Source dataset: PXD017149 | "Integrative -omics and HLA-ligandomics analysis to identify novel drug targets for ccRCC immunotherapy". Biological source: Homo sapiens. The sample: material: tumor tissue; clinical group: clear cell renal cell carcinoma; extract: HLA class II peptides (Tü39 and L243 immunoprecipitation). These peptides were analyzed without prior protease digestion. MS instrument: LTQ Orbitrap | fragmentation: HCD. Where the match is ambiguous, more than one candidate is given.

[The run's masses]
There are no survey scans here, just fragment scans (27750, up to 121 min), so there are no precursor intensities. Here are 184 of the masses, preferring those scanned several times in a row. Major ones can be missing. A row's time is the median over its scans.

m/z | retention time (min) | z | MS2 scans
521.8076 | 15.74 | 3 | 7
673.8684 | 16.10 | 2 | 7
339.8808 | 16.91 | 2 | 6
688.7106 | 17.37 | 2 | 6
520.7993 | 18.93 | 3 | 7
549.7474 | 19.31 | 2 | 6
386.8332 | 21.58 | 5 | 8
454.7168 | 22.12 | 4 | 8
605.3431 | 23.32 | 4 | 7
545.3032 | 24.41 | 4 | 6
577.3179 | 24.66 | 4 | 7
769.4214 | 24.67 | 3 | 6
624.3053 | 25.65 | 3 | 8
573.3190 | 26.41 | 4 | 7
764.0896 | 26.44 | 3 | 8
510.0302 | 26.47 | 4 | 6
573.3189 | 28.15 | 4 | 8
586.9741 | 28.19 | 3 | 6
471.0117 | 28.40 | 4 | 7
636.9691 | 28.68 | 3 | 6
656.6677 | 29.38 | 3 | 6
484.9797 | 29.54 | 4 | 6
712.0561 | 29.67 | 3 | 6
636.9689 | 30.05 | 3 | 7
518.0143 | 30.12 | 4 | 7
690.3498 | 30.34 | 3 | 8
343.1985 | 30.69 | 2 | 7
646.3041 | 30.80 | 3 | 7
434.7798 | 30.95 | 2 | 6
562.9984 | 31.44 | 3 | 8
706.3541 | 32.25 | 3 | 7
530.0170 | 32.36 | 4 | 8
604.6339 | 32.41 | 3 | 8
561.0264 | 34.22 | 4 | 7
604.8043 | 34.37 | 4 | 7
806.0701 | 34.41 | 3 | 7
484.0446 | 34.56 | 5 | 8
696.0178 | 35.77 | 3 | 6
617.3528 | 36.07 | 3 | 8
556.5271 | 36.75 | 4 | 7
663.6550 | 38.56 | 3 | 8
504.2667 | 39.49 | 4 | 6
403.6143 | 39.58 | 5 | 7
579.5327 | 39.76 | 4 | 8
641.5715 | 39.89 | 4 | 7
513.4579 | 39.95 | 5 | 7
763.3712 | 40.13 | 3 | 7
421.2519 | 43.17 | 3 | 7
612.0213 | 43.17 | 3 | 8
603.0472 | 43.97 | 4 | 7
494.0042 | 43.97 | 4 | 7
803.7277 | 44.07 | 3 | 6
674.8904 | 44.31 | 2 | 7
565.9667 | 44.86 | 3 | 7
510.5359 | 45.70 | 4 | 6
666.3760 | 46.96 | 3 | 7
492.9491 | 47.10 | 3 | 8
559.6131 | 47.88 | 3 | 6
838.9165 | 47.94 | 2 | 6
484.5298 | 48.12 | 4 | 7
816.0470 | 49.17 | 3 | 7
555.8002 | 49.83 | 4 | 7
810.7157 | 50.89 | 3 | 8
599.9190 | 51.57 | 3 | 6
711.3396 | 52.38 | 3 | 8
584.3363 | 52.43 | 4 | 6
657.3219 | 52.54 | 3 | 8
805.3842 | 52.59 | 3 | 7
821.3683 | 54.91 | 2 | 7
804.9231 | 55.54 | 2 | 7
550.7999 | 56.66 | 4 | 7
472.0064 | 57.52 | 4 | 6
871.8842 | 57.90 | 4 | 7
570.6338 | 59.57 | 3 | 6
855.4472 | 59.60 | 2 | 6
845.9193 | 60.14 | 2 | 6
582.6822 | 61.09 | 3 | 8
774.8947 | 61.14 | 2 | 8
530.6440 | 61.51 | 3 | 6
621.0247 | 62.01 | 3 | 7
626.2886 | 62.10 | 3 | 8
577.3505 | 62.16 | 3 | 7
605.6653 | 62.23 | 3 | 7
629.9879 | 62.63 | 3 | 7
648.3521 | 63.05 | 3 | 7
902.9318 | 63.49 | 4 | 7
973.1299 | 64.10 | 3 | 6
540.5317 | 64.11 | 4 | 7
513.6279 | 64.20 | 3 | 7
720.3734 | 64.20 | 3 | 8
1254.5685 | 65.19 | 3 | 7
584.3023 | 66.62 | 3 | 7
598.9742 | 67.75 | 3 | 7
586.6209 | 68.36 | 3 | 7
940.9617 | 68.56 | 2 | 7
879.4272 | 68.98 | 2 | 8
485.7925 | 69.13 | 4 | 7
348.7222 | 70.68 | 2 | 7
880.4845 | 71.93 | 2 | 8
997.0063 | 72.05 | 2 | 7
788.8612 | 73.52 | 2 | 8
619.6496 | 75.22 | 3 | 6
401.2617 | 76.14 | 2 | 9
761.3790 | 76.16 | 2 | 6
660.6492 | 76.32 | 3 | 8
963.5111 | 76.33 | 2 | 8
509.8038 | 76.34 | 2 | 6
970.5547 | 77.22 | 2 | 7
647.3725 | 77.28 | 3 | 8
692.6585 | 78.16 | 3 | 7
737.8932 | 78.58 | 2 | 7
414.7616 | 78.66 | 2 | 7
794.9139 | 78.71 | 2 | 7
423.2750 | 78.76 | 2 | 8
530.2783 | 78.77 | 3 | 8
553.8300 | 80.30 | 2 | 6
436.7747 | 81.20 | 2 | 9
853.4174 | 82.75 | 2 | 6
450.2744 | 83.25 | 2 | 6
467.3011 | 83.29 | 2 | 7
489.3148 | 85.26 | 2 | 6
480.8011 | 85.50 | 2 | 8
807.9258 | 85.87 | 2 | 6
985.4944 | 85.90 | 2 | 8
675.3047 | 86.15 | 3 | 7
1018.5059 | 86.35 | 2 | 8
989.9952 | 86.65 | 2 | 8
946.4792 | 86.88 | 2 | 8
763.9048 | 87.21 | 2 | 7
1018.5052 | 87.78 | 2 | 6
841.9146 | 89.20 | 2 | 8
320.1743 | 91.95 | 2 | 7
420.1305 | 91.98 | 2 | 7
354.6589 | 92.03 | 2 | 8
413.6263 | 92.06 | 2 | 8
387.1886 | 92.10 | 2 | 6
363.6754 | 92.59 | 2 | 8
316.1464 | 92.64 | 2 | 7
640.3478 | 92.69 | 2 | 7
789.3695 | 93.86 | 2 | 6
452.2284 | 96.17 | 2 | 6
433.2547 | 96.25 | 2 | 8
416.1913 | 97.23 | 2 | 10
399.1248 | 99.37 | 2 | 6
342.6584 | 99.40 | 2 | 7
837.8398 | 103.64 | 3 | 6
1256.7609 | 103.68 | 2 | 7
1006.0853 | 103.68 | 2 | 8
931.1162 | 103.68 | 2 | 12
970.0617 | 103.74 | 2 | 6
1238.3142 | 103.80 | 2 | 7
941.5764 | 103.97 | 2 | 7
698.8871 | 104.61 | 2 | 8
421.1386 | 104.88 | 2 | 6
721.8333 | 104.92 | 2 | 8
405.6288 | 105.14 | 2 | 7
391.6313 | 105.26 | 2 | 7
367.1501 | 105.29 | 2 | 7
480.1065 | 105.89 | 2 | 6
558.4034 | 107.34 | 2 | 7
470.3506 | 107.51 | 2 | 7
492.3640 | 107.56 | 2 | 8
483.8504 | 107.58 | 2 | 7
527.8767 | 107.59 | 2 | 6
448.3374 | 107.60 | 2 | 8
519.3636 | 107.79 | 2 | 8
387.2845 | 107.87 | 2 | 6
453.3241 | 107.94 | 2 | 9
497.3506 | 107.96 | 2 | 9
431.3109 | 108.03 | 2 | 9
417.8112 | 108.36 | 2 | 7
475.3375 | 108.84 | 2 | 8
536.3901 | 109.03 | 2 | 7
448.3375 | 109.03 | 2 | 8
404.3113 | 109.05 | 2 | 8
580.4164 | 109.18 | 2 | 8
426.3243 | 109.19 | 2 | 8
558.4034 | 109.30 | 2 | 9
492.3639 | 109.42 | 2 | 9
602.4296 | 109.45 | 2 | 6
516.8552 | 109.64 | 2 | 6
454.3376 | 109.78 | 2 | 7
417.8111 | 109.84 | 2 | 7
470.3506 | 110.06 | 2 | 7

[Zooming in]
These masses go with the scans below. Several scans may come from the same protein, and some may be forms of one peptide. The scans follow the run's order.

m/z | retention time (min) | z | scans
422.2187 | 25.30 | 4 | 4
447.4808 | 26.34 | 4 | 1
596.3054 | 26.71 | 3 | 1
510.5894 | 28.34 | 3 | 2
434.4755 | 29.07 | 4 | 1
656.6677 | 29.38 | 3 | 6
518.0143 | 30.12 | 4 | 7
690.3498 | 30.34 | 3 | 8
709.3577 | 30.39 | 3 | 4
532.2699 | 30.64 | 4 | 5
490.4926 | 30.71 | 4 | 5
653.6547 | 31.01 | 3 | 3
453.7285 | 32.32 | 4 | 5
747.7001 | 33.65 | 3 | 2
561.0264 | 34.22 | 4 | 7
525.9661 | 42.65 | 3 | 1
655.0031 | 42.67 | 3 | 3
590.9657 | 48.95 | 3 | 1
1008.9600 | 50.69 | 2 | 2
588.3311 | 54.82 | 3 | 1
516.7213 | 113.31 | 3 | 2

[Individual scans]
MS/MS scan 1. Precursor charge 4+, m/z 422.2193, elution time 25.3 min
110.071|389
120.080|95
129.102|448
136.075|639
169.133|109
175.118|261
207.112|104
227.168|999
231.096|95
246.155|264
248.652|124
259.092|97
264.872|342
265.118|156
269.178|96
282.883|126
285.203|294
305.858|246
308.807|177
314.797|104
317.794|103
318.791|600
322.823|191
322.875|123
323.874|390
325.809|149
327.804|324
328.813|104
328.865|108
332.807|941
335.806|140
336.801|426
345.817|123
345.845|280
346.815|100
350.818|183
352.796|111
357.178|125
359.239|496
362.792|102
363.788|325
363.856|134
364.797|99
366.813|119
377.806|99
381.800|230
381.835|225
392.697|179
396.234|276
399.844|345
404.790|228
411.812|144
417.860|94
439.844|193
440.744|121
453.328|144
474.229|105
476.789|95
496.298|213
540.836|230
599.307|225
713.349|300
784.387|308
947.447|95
Sequences that fit:
  RKPVEEYANCHLAR [near certain, 99%]
Annotation:
imm H 110.071
imm Y 136.075
y1 175.118
y2 246.155
y4^2 248.652
b2 285.203
y6^2 357.178
y3 359.239
y7^2 392.697
y8^2 474.229
y4 496.298
y5 599.307
y6 713.349
y7 784.387
y8 947.447

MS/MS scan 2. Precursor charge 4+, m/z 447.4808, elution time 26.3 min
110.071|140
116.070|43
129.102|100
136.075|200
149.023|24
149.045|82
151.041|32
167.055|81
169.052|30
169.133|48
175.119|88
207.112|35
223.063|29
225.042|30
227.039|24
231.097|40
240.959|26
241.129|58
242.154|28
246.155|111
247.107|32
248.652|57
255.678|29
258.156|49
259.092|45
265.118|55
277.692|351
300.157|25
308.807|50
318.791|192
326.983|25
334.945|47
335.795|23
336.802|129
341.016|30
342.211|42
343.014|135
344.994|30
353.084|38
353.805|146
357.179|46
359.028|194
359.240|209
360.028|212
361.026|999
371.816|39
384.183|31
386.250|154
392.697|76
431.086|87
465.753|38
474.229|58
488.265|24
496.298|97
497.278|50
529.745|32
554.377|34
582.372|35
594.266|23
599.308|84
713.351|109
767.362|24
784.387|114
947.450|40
Against scan 1, this peptide measures about 101.05 Da heavier. The peaks in common include that scan's y4^2, y5, y6, y6^2, y7, y7^2, y8 and y8^2. Shifted by that mass: that scan's b2 to 386.250 (b3 here).
Sequences that fit:
  TRKPVEEYANCHLAR [near certain, 99%]
Annotation:
imm H 110.071
imm Y 136.075
y1 175.119
b2-NH3 241.129
b4^2 242.154
y2 246.155
y4^2 248.652
b2 258.156
y5^2 300.157
y3-NH3 342.211
y6^2 357.179
y3 359.240
y7-NH3^2 384.183
b3 386.250
y7^2 392.697
y8^2 474.229
y4 496.298
y9-H2O^2 529.745
a5 554.377
b5 582.372
y10-H2O^2 594.266
y5 599.308
y6 713.351
y7-NH3 767.362
y7 784.387
y8 947.450

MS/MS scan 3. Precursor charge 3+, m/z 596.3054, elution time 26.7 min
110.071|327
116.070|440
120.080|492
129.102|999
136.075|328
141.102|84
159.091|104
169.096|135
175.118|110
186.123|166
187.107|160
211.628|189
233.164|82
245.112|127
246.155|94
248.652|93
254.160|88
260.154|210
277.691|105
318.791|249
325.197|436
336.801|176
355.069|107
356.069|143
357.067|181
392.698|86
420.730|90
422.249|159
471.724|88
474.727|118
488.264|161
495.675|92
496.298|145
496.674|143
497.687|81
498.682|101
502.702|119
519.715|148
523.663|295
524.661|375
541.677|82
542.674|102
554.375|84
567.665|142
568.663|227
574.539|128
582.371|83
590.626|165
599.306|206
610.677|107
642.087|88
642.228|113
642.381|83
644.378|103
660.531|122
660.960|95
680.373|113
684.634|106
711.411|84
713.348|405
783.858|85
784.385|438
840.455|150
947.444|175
Same neutral mass as scan 2, in a different charge state and at about the same time. The peaks in common include scan 2's y2, y4, y4^2, y5, y6, y7, y7^2 and y8.
Sequences that fit:
  TRKPVEEYANCHLAR [near certain, 99%]
Annotation:
imm H 110.071
imm Y 136.075
y1 175.118
y2 246.155
y4^2 248.652
y7^2 392.698
b7^2 420.730
y4 496.298
a5 554.375
b5 582.371
precursor-NH3^3 590.626
y5 599.306
b6 711.411
y6 713.348
y7 784.385
b7 840.455
y8 947.444

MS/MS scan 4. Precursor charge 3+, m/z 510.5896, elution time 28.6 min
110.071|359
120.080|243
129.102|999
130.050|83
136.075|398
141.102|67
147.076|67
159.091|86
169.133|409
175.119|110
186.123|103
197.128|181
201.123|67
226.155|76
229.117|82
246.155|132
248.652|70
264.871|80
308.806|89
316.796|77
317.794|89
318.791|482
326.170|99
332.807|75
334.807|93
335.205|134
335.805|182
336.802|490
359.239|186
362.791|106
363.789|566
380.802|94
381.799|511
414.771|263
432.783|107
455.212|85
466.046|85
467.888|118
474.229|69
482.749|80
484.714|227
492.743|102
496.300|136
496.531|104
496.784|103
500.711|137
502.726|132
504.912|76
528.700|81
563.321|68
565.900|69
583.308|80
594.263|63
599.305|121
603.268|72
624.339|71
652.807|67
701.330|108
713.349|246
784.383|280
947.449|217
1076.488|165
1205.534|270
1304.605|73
Compared with scan 1, this peptide measures about 156.10 Da lighter. Recurring here: that scan's y3, y4, y4^2, y5, y6, y7, y8 and y8^2.
Sequences that fit:
  KPVEEYANCHLAR [near certain, 99%]
Annotation:
imm H 110.071
imm Y 136.075
y1 175.119
b2 226.155
y2 246.155
y4^2 248.652
int PVE 326.170
y3 359.239
int PVEE 455.212
y12^3 467.888
y8^2 474.229
y4 496.300
precursor-NH3^3 504.912
b5 583.308
y10-H2O^2 594.263
y5 599.305
y10^2 603.268
y11^2 652.807
y12^2 701.330
y6 713.349
y7 784.383
y8 947.449
y9 1076.488
y10 1205.534
y11 1304.605

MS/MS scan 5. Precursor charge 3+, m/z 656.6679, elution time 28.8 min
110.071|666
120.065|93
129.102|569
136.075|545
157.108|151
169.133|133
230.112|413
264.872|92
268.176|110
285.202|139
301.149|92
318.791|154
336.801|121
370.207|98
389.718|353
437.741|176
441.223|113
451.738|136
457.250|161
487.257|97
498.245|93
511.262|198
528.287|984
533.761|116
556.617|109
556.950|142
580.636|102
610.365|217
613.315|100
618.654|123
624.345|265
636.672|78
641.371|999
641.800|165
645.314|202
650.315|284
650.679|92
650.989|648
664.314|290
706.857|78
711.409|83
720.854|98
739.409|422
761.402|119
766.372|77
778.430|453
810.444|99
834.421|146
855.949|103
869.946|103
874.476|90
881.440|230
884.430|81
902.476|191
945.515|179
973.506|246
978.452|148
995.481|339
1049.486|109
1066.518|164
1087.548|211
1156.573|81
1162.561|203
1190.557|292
Against scan 1, the neutral mass is about 282.13 Da heavier. Shared peaks include scan 1's b2. Moved by the same mass, divided by the ion's charge: scan 1's y1 to 457.250 (y4 here), y2 to 528.287 (y5 here), y3 to 641.371 (y6 here), y4 to 778.430 (y7 here), y4^2 to 389.718 (y7^2 here).
Sequences that fit:
  RKPVEEYANCHLARAPN [near certain, 99%]
Annotation:
imm H 110.071
imm Y 136.075
y2 230.112
b2-NH3 268.176
b2 285.202
y3 301.149
b6^2 370.207
y7^2 389.718
y8^2 441.223
b7^2 451.738
y4 457.250
b8^2 487.257
y9^2 498.245
y5-NH3 511.262
y5 528.287
y10^2 533.761
b5 610.365
y6-NH3 624.345
y6 641.371
precursor-NH3^3 650.989
b11^2 664.314
a6 711.409
b12^2 720.854
b6 739.409
y7-NH3 761.402
y7 778.430
b14^2 834.421
b15^2 869.946
a7 874.476
y8 881.440
b7 902.476
a8 945.515
b8 973.506
y9-NH3 978.452
y9 995.481
y10-NH3 1049.486
y10 1066.518
b9 1087.548
a10 1162.561
b10 1190.557

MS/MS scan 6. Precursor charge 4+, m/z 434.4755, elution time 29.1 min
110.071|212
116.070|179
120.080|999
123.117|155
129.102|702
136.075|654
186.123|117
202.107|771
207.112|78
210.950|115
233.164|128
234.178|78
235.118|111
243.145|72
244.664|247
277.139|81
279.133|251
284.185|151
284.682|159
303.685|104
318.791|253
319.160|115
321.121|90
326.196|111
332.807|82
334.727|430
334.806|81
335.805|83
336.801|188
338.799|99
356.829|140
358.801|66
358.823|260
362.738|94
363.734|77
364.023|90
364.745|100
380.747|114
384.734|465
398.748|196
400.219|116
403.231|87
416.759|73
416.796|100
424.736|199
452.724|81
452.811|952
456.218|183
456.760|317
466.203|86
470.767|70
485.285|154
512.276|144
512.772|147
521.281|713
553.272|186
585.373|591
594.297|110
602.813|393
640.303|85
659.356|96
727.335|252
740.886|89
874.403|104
Sequences that fit:
  KSKEFQLFSSPHGKD [very likely, 90%]
Annotation:
imm H 110.071
imm F 120.080
y5^2 277.139
y3 319.160
y4 456.218
y5 553.272
y6 640.303
y7 727.335
y8 874.403

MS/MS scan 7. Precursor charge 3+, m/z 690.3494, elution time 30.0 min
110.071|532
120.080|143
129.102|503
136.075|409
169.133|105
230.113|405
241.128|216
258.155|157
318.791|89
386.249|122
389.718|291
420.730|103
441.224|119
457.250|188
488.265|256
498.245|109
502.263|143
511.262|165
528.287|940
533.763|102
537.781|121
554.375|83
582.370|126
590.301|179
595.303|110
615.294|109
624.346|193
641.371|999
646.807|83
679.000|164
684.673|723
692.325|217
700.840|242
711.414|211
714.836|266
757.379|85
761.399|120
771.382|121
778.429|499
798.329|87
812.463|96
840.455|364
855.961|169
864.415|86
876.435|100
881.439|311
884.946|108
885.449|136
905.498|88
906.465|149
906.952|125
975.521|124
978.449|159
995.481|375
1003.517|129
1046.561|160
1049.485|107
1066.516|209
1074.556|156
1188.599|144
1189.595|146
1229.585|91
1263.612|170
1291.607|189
Relative to scan 5, this peptide measures about 101.04 Da heavier. Shared peaks include scan 5's y7, y7^2, y8, y8^2, y9, y9^2, y10 and y10^2. Shifted by that mass, divided by the ion's charge: scan 5's b2 to 386.249 (b3 here), b5 to 711.414 (b6 here), b6 to 840.455 (b7 here), b6^2 to 420.730 (b7^2 here), b7 to 1003.517 (b8 here).
Sequences that fit:
  TRKPVEEYANCHLARAPN [near certain, 99%]
Annotation:
imm H 110.071
imm Y 136.075
y2 230.113
b2-NH3 241.128
b2 258.155
b3 386.249
y7^2 389.718
b7^2 420.730
y8^2 441.224
y4 457.250
y9^2 498.245
b8^2 502.263
y5-NH3 511.262
y5 528.287
y10^2 533.763
b9^2 537.781
a5 554.375
b5 582.370
y11^2 615.294
y6-NH3 624.346
y6 641.371
precursor-NH3^3 684.673
b6 711.414
b12^2 714.836
y7-NH3 761.399
b13^2 771.382
y7 778.429
a7 812.463
b7 840.455
y8-NH3 864.415
b15-NH3^2 876.435
y8 881.439
b15^2 884.946
b15^2 M+1 885.449
a8 975.521
y9-NH3 978.449
y9 995.481
b8 1003.517
a9 1046.561
y10-NH3 1049.485
y10 1066.516
b9 1074.556
b10 1188.599
b10 M+1 1189.595
y11 1229.585
a11 1263.612
b11 1291.607

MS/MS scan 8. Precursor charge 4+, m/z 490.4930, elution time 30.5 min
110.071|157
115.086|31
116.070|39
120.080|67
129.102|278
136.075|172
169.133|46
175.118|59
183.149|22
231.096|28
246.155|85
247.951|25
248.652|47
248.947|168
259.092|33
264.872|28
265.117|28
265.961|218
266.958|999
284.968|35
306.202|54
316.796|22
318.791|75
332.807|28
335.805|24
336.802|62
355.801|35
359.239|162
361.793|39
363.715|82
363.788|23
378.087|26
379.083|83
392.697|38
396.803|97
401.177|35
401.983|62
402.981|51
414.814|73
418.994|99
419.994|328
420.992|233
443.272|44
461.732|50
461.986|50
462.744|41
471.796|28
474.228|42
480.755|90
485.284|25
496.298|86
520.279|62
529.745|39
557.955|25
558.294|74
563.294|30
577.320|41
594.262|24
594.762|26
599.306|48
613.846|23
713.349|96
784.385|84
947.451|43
Against scan 3, the neutral mass is about 172.05 Da heavier. Shared peaks include that scan's y2, y4, y4^2, y5, y6, y7, y7^2 and y8.
Sequences that fit:
  DGTRKPVEEYANCHLAR [near certain, 99%]
Annotation:
imm H 110.071
imm Y 136.075
y1 175.118
y2 246.155
y4^2 248.652
y3 359.239
y7^2 392.697
int GTRK 443.272
y16^4 461.732
y16^4 M+1 461.986
y8^2 474.228
y4 496.298
y9-H2O^2 529.745
b5 558.294
y10-H2O^2 594.262
y10-NH3^2 594.762
y5 599.306
y6 713.349
y7 784.385
y8 947.451

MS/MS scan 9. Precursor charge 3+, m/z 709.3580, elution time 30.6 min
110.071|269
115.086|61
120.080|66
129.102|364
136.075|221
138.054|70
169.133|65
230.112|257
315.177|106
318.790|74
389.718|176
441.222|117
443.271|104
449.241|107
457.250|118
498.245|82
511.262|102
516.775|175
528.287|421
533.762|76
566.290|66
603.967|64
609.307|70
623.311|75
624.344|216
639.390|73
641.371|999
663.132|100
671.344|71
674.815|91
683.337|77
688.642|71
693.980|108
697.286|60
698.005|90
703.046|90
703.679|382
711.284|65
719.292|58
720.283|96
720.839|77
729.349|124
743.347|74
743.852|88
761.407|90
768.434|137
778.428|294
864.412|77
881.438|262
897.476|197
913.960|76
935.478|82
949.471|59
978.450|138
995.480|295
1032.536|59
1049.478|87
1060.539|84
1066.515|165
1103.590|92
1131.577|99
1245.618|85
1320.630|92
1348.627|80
Relative to scan 7, the neutral mass is about 57.03 Da heavier. The peaks in common include that scan's y7, y7^2, y8, y8^2, y9, y9^2, y10 and y10^2. Moved by the same mass: scan 7's b2 to 315.177 (b3 here), b3 to 443.271 (b4 here), b5 to 639.390 (b6 here), b6 to 768.434 (b7 here), b7 to 897.476 (b8 here).
Sequences that fit:
  GTRKPVEEYANCHLARAPN [near certain, 99%]
Annotation:
imm H 110.071
imm Y 136.075
y2 230.112
b3 315.177
y7^2 389.718
y8^2 441.222
b4 443.271
b8^2 449.241
y4 457.250
y9^2 498.245
y5-NH3 511.262
y5 528.287
y10^2 533.762
b10^2 566.290
b11^2 623.311
y6-NH3 624.344
b6 639.390
y6 641.371
b12^2 674.815
precursor-NH3^3 703.679
b13^2 743.347
b13^2 M+1 743.852
y7-NH3 761.407
b7 768.434
y7 778.428
y8-NH3 864.412
y8 881.438
b8 897.476
y9-NH3 978.450
y9 995.480
a9 1032.536
b9 1060.539
y10 1066.515
b10 1131.577
b11 1245.618
a12 1320.630
b12 1348.627

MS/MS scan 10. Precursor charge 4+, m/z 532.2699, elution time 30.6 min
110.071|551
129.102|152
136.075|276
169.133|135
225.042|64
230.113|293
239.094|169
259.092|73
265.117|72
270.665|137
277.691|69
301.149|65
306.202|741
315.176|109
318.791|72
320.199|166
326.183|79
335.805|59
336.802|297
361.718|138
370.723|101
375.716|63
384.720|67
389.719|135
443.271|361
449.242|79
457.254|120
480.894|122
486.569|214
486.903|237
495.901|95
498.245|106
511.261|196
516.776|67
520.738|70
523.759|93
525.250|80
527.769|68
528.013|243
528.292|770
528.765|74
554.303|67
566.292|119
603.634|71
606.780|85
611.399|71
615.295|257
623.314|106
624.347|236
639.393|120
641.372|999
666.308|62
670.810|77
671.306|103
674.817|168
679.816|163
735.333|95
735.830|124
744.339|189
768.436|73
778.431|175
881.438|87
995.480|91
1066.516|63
Same neutral mass as scan 9, in a different charge state and at about the same time. Shared peaks include scan 9's y5, y6, y7, y7^2, y8, y9, y9^2 and y10.
Sequences that fit:
  GTRKPVEEYANCHLARAPN [near certain, 99%]
Annotation:
imm H 110.071
imm Y 136.075
y2 230.113
int EE 259.092
b5^2 270.665
y3 301.149
b3 315.176
b6^2 320.199
b7-H2O^2 375.716
b7^2 384.720
y7^2 389.719
b4 443.271
b8^2 449.242
y4 457.254
b13^3 495.901
y9^2 498.245
y5-NH3 511.261
y10-NH3^2 525.250
precursor-H2O^4 527.769
precursor-NH3^4 528.013
y5 528.292
b10^2 566.292
y11-NH3^2 606.780
a6 611.399
y11^2 615.295
b11^2 623.314
y6-NH3 624.347
b6 639.393
y6 641.372
b12-NH3^2 666.308
y12-H2O^2 670.810
y12-NH3^2 671.306
b12^2 674.817
y12^2 679.816
y13-H2O^2 735.333
y13-NH3^2 735.830
y13^2 744.339
b7 768.436
y7 778.431
y8 881.438
y9 995.480
y10 1066.516

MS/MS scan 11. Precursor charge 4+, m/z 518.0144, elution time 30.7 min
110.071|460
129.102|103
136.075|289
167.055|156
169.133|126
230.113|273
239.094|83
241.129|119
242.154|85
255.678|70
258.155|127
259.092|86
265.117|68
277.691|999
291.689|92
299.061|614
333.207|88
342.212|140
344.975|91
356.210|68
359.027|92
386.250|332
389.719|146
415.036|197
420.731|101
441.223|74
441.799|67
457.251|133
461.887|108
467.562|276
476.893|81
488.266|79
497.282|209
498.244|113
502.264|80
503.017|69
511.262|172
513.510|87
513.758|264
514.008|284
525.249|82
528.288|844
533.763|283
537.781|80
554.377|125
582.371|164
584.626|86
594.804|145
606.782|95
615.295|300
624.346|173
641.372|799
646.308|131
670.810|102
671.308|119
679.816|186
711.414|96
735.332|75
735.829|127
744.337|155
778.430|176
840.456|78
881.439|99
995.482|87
Same neutral mass as scan 7, at another charge. The peaks in common include that scan's y7, y7^2, y8, y8^2, y9, y9^2, y10^2 and y11^2.
Sequences that fit:
  TRKPVEEYANCHLARAPN [near certain, 99%]
Annotation:
imm H 110.071
imm Y 136.075
y2 230.113
b2-NH3 241.129
b4^2 242.154
b2 258.155
int EE 259.092
b5^2 291.689
b6^2 356.210
b3 386.250
y7^2 389.719
b7^2 420.731
y8^2 441.223
y4 457.251
b12^3 476.893
y9^2 498.244
b8^2 502.264
y5-NH3 511.262
precursor-H2O^4 513.510
precursor-NH3^4 513.758
precursor-NH3^4 M+1 514.008
y10-NH3^2 525.249
y5 528.288
y10^2 533.763
b9^2 537.781
a5 554.377
b5 582.371
b10^2 594.804
y11-NH3^2 606.782
y11^2 615.295
y6-NH3 624.346
y6 641.372
b11^2 646.308
y12-H2O^2 670.810
y12-NH3^2 671.308
y12^2 679.816
b6 711.414
y13-H2O^2 735.332
y13-NH3^2 735.829
y13^2 744.337
y7 778.430
b7 840.456
y8 881.439
y9 995.482

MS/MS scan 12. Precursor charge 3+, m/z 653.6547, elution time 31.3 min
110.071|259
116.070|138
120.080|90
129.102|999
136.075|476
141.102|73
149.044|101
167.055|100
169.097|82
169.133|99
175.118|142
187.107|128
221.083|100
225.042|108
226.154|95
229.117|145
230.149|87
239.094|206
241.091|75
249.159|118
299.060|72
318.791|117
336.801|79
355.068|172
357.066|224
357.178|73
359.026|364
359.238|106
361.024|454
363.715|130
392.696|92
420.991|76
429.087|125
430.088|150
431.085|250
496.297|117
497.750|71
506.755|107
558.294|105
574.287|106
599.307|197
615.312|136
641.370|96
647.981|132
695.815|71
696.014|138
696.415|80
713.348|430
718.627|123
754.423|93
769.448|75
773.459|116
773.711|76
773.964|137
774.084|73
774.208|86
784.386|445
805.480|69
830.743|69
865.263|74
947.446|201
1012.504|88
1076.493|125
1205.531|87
Same neutral mass as scan 8, in a different charge state. Shared peaks include scan 8's y1, y3, y4, y5, y6, y7, y7^2 and y8.
Sequences that fit:
  DGTRKPVEEYANCHLAR [near certain, 99%]
Annotation:
imm H 110.071
imm Y 136.075
y1 175.118
y6^2 357.178
y3 359.238
y7^2 392.696
y4 496.297
b9-H2O^2 497.750
b9^2 506.755
b5 558.294
y5 599.307
y16^3 615.312
precursor-NH3^3 647.981
y6 713.348
b7 754.423
y7 784.386
y8 947.446
b9 1012.504
y9 1076.493
y10 1205.531

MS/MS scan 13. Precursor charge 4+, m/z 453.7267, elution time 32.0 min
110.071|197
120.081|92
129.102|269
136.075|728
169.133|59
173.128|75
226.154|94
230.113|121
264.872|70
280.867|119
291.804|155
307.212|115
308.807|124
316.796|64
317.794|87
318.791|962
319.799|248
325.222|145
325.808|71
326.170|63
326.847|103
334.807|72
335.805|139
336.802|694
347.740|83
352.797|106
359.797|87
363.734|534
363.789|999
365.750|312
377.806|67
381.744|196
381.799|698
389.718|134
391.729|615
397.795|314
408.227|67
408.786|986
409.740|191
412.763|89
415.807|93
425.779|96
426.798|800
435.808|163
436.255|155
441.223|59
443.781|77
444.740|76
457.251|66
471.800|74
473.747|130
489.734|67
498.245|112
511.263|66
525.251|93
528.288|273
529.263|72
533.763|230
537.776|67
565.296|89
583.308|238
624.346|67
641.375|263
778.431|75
Relative to scan 5, the neutral mass is about 156.10 Da lighter. The peaks in common include that scan's y4, y5, y6, y7, y7^2, y8^2, y9^2 and y10^2. Shifted by that mass: that scan's b6 to 583.308 (b5 here).
Sequences that fit:
  KPVEEYANCHLARAPN [near certain, 99%]
Annotation:
imm H 110.071
imm Y 136.075
b2 226.154
y2 230.113
b3-H2O 307.212
b3 325.222
int PVE 326.170
y7^2 389.718
b4-H2O 436.255
y8^2 441.223
y4 457.251
y9-NH3^2 489.734
y9^2 498.245
y5-NH3 511.263
y10-NH3^2 525.251
y5 528.288
y10^2 533.763
b5-H2O 565.296
b5 583.308
y6-NH3 624.346
y6 641.375
y7 778.431

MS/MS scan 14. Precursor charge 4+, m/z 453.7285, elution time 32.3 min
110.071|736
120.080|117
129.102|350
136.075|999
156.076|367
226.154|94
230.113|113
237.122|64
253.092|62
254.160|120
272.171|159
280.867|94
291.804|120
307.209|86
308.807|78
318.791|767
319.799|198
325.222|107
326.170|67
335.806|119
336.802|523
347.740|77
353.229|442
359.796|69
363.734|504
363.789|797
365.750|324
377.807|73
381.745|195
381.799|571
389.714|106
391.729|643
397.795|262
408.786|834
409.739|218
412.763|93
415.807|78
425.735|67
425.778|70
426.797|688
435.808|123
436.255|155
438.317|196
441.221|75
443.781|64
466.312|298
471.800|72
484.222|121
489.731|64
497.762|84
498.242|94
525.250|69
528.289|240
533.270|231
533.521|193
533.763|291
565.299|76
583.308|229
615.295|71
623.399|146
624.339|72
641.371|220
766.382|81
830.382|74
Same precursor as scan 13 and at about the same time. The peaks in common include that scan's b5, y2, y5, y6, y7^2, y8^2, y9^2 and y10^2.
Sequences that fit:
  KPVEEYANCHLARAPN [near certain, 99%]
Annotation:
imm H 110.071
imm Y 136.075
b2 226.154
y2 230.113
b3-H2O 307.209
b3 325.222
int PVE 326.170
y7^2 389.714
b4-H2O 436.255
y8^2 441.221
y9-NH3^2 489.731
y9^2 498.242
y10-NH3^2 525.250
y5 528.289
y10^2 533.763
b5-H2O 565.299
b5 583.308
y11^2 615.295
y6-NH3 624.339
y6 641.371

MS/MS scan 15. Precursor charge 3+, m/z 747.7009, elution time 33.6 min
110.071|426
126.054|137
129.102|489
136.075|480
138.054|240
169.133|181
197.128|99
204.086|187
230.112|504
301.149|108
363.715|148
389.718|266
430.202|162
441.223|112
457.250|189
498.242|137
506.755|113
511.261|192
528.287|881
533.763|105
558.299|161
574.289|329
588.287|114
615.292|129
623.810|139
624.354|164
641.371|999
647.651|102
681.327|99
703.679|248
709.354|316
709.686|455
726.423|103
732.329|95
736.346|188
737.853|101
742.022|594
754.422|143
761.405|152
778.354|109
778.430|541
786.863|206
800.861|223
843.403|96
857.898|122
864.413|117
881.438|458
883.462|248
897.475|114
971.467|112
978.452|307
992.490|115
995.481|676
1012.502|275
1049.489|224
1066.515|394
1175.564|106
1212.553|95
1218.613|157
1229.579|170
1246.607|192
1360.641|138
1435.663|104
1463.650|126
Relative to scan 9, the neutral mass is about 115.03 Da heavier. The peaks in common include that scan's y7, y7^2, y8, y8^2, y9, y9^2, y10 and y10^2. Shifted by that mass: scan 9's b3 to 430.202 (b4 here), b4 to 558.299 (b5 here), b6 to 754.422 (b7 here), b7 to 883.462 (b8 here), b8 to 1012.502 (b9 here).
Sequences that fit:
  DGTRKPVEEYANCHLARAPN [near certain, 99%]
Annotation:
imm H 110.071
imm Y 136.075
int PV-CO 169.133
int PV 197.128
y2 230.112
y3 301.149
y7^2 389.718
b4 430.202
y8^2 441.223
y4 457.250
y9^2 498.242
b9^2 506.755
y5-NH3 511.261
y5 528.287
y10^2 533.763
b5 558.299
b10^2 588.287
y11^2 615.292
b11^2 623.810
y6 641.371
y19^3 709.354
y19^3 M+1 709.686
a7 726.423
b13^2 732.329
precursor-NH3^3 742.022
b7 754.422
y7-NH3 761.405
y7 778.430
b14^2 800.861
y8-NH3 864.413
y8 881.438
b8 883.462
y9-NH3 978.452
y9 995.481
b9 1012.502
y10-NH3 1049.489
y10 1066.515
b10 1175.564
y11-NH3 1212.553
a11 1218.613
y11 1229.579
b11 1246.607
b12 1360.641
a13 1435.663
b13 1463.650

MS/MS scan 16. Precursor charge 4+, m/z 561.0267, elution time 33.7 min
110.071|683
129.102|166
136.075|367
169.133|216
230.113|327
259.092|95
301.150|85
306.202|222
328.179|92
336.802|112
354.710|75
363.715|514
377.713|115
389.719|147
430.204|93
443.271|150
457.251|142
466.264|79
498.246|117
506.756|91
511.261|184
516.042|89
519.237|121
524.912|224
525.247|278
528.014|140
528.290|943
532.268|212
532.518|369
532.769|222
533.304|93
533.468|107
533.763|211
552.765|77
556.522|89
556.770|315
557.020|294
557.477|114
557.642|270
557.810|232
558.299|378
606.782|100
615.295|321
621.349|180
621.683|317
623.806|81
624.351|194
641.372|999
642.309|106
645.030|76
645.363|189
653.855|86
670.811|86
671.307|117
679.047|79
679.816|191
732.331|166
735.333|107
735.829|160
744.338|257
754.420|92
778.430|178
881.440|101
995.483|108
The same neutral mass as scan 15, in a different charge state and at about the same time. Shared peaks include that scan's y6, y7, y7^2, y8, y9, y9^2, y10^2 and y11^2.
Sequences that fit:
  DGTRKPVEEYANCHLARAPN [near certain, 99%]
Annotation:
imm H 110.071
imm Y 136.075
y2 230.113
int EE 259.092
y3 301.150
b6^2 328.179
b7^2 377.713
y7^2 389.719
b4 430.204
int GTRK 443.271
y4 457.251
y9^2 498.246
b9^2 506.756
y5-NH3 511.261
y10-NH3^2 525.247
y5 528.290
y19^4 532.268
y19^4 M+1 532.518
y19^4 M+2 532.769
y10^2 533.763
precursor-H2O^4 556.522
precursor-NH3^4 556.770
precursor-NH3^4 M+1 557.020
b5 558.299
y11-NH3^2 606.782
y11^2 615.295
b11^2 623.806
y6-NH3 624.351
y6 641.372
y12-H2O^2 670.811
y12-NH3^2 671.307
y12^2 679.816
b13^2 732.331
y13-H2O^2 735.333
y13-NH3^2 735.829
y13^2 744.338
b7 754.420
y7 778.430
y8 881.440
y9 995.483

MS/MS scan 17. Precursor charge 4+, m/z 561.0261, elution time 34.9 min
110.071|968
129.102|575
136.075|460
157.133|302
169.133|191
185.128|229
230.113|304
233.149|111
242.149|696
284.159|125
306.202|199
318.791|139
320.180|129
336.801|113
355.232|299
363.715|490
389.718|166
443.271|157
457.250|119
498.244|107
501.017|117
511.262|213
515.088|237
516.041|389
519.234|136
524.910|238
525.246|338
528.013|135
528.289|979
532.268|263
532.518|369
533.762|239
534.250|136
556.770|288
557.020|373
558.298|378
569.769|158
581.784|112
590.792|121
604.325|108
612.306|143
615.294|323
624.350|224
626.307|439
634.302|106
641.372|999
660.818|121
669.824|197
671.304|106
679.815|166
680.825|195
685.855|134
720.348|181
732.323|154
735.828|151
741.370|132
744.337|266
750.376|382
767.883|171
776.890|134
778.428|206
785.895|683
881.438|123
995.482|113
Same precursor as scan 16. The peaks in common include that scan's y8, y9, y9^2, y10^2, y11^2, y12^2, y13^2 and y19^4.
Sequences that fit:
  DGTRKPVEEYANCHLARAPN [near certain, 99%]
Annotation:
imm H 110.071
imm Y 136.075
int LA-CO 157.133
int LA 185.128
y2 230.113
y7^2 389.718
int GTRK 443.271
y4 457.250
y9^2 498.244
y5-NH3 511.262
y10-NH3^2 525.246
y5 528.289
y19^4 532.268
y19^4 M+1 532.518
y10^2 533.762
precursor-NH3^4 556.770
precursor-NH3^4 M+1 557.020
b5 558.298
y11^2 615.294
y6-NH3 624.350
y6 641.372
y12-NH3^2 671.304
y12^2 679.815
b12^2 680.825
b13^2 732.323
y13-NH3^2 735.828
y13^2 744.337
y7 778.428
y8 881.438
y9 995.482

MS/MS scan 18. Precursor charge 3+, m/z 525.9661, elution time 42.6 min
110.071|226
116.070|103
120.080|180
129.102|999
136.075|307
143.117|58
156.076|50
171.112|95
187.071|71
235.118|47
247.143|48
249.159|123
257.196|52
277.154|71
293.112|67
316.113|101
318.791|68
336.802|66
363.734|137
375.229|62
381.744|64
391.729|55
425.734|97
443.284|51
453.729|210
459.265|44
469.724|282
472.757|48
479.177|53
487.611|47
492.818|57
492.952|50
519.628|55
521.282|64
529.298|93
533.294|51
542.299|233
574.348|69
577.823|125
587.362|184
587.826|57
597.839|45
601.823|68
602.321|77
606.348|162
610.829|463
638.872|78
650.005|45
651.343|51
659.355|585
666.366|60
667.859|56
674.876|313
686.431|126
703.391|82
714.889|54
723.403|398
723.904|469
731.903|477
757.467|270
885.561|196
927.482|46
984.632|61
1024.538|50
Sequences that fit:
  LGEEYVKAVGNLRK [near certain, 99%]
Annotation:
y1-H2O 129.102
imm Y 136.075
a2 143.117
b2 171.112
int GEE 316.113
y8^2 443.284
int GEEY 479.177
y9^2 492.818
y10^2 574.348
y5 587.362
y11^2 638.872
y6 686.431
y12^2 703.391
y13^2 731.903
y7 757.467
y8 885.561
y9 984.632

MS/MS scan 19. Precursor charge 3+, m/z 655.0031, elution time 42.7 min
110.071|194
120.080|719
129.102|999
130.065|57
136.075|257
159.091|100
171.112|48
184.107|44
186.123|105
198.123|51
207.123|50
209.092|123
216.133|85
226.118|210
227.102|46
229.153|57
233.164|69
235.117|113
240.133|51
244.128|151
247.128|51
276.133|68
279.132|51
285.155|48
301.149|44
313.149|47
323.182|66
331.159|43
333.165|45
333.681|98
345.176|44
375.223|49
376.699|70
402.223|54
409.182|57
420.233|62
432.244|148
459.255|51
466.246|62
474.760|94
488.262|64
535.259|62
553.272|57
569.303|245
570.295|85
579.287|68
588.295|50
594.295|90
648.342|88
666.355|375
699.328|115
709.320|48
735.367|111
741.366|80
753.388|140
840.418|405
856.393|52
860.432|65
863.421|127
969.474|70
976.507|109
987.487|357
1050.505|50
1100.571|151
Sequences that fit:
  DKSKEFQLFSSPHGKDL [near certain, 99%]
Annotation:
imm H 110.071
imm F 120.080
int GK 186.123
int PH-CO 207.123
a2 216.133
b2-H2O 226.118
b2-NH3 227.102
int PH 235.117
b2 244.128
y2 247.128
int FQ 276.133
y5^2 285.155
int GKD 301.149
b3-H2O 313.149
int HGK 323.182
b3 331.159
y6^2 333.681
int SKE 345.176
y3 375.223
int SSPH 409.182
int PHGK 420.233
y4 432.244
b4 459.255
int PHGKD 535.259
y5 569.303
b5 588.295
y6-H2O 648.342
y6 666.355
b6 735.367
y7 753.388
y8 840.418
y15^2 860.432
b7 863.421
y9-H2O 969.474
b8 976.507
y9 987.487
y10 1100.571

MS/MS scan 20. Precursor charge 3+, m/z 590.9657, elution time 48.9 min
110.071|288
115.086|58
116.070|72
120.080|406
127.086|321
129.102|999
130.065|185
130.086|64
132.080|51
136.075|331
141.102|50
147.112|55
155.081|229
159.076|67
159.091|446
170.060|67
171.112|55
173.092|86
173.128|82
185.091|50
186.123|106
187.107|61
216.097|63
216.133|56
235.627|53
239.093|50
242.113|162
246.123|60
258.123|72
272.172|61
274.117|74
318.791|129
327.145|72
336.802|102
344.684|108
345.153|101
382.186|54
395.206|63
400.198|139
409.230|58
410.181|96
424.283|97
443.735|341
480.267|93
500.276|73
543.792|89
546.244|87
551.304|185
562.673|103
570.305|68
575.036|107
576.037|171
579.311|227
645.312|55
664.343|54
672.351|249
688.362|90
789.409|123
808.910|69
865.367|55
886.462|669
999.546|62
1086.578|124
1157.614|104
Sequences that fit:
  GPSWWASLPTHAAHRP [near certain, 99%]
Annotation:
imm H 110.071
y1 116.070
a2 127.086
b2 155.081
int AS 159.076
imm W 159.091
int PS 185.091
b3 242.113
int SW-CO 246.123
int WA 258.123
y2 272.172
int SW 274.117
int WAS-H2O 327.145
y6^2 344.684
int WAS 345.153
y7^2 395.206
y3 409.230
b4-H2O 410.181
y8^2 443.735
y4 480.267
y9^2 500.276
y10^2 543.792
y5 551.304
y11-H2O^2 570.305
y11^2 579.311
y12^2 672.351
y6 688.362
y7 789.409
y14^2 808.910
y8 886.462
y9 999.546
y10 1086.578
y11 1157.614

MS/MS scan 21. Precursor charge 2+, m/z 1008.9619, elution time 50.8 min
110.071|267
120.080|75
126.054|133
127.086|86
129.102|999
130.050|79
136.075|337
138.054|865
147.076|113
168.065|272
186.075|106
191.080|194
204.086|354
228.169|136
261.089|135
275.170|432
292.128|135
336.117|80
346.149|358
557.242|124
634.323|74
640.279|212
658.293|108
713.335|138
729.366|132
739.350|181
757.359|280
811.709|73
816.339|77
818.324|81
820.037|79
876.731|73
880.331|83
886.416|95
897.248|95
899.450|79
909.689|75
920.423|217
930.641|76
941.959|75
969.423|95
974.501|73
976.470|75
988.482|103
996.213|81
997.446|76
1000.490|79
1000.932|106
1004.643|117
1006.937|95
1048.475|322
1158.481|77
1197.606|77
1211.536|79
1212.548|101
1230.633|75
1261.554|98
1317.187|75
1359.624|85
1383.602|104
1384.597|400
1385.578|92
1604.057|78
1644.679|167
Sequences that fit:
  [Gln->pyro-Glu]-QPHPNTVYQYGDMEVKQ [near certain, 99%]
Annotation:
imm H 110.071
y1-NH3 130.050
imm Y 136.075
y1 147.076
b2-H2O 191.080
y2 275.170
int YGD 336.117
b3 346.149
b5 557.242
y5 634.323
b6-H2O 640.279
b6 658.293
a7 729.366
b7-H2O 739.350
b7 757.359
b8 920.423
y8 969.423
b9 1048.475
b10 1211.536
b10 M+1 1212.548
y11 1359.624
b12 1383.602

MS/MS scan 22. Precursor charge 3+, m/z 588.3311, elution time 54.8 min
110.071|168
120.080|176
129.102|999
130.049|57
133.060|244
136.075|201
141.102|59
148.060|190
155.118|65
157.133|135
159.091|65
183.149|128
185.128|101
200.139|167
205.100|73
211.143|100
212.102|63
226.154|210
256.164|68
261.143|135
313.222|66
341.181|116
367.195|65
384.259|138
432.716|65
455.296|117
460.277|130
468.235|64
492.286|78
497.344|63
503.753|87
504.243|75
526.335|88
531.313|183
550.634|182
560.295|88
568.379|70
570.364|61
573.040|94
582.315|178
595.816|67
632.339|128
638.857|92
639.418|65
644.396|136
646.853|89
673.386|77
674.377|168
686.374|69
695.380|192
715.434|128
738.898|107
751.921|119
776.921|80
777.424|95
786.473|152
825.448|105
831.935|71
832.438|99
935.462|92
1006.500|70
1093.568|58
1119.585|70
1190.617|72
Sequences that fit:
  IPKDYKTMAALAKAIE [near certain, 99%]
Annotation:
y1-H2O 130.049
imm Y 136.075
y1 148.060
a2 183.149
b2 211.143
int AAL 256.164
y2 261.143
int LAK 313.222
int PKD 341.181
int ALAK 384.259
y4 460.277
int PKDY 504.243
y5 531.313
y15^3 550.634
b10^2 560.295
int PKDYK 632.339
y6 644.396
y12-NH3^2 646.853
y7 715.434
b14^2 751.921
y14^2 776.921
y14^2 M+1 777.424
y8 786.473
y15^2 825.448
b10 1119.585

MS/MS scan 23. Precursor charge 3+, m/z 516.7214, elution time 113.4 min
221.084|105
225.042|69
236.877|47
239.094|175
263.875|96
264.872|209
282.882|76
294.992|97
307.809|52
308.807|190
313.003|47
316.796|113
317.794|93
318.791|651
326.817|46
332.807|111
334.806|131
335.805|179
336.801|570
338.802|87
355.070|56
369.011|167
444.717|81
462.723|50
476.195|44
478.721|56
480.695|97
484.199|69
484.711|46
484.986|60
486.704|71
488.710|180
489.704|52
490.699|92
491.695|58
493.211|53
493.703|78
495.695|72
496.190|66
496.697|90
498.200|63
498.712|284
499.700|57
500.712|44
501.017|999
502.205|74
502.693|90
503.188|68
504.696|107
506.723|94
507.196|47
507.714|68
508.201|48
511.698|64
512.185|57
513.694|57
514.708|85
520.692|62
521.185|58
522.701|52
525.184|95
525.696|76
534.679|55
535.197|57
Sequences that fit: no confident match

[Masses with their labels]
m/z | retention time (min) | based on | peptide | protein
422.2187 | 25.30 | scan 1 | RKPVEEYANCHLAR | TF
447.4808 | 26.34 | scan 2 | TRKPVEEYANCHLAR | TF
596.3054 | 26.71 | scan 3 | TRKPVEEYANCHLAR | TF
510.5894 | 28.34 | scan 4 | KPVEEYANCHLAR | TF
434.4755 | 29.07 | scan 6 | KSKEFQLFSSPHGKD | TF
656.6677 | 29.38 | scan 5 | RKPVEEYANCHLARAPN | TF
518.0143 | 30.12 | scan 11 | TRKPVEEYANCHLARAPN | TF
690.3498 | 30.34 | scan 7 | TRKPVEEYANCHLARAPN | TF
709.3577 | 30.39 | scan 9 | GTRKPVEEYANCHLARAPN | TF
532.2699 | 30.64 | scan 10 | GTRKPVEEYANCHLARAPN | TF
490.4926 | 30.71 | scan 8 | DGTRKPVEEYANCHLAR | TF
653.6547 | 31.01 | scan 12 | DGTRKPVEEYANCHLAR | TF
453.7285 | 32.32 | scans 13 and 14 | KPVEEYANCHLARAPN | TF
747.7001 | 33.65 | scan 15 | DGTRKPVEEYANCHLARAPN | TF
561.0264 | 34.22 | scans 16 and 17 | DGTRKPVEEYANCHLARAPN | TF
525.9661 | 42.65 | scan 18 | LGEEYVKAVGNLRK | TF
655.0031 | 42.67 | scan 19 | DKSKEFQLFSSPHGKDL | TF
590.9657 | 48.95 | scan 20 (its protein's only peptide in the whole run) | GPSWWASLPTHAAHRP | PVRIG (rests on one peptide)
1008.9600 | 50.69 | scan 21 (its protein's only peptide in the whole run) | [Gln->pyro-Glu]-QPHPNTVYQYGDMEVKQ | STMN3 (rests on one peptide)
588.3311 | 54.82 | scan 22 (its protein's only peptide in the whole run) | IPKDYKTMAALAKAIE | PRKAR1A (rests on one peptide)
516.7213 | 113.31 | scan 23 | unlabelled | -

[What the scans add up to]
- Scans 1, 2, 3, 4, 5, 6, 7, 8, 9, 10, 11, 12, 13, 14, 15, 16, 17, 18 and 19: 12 peptides of Serotransferrin (TF, P02787). These scans cover residues 296-312, 584-603 and 670-683 of its 698 residues.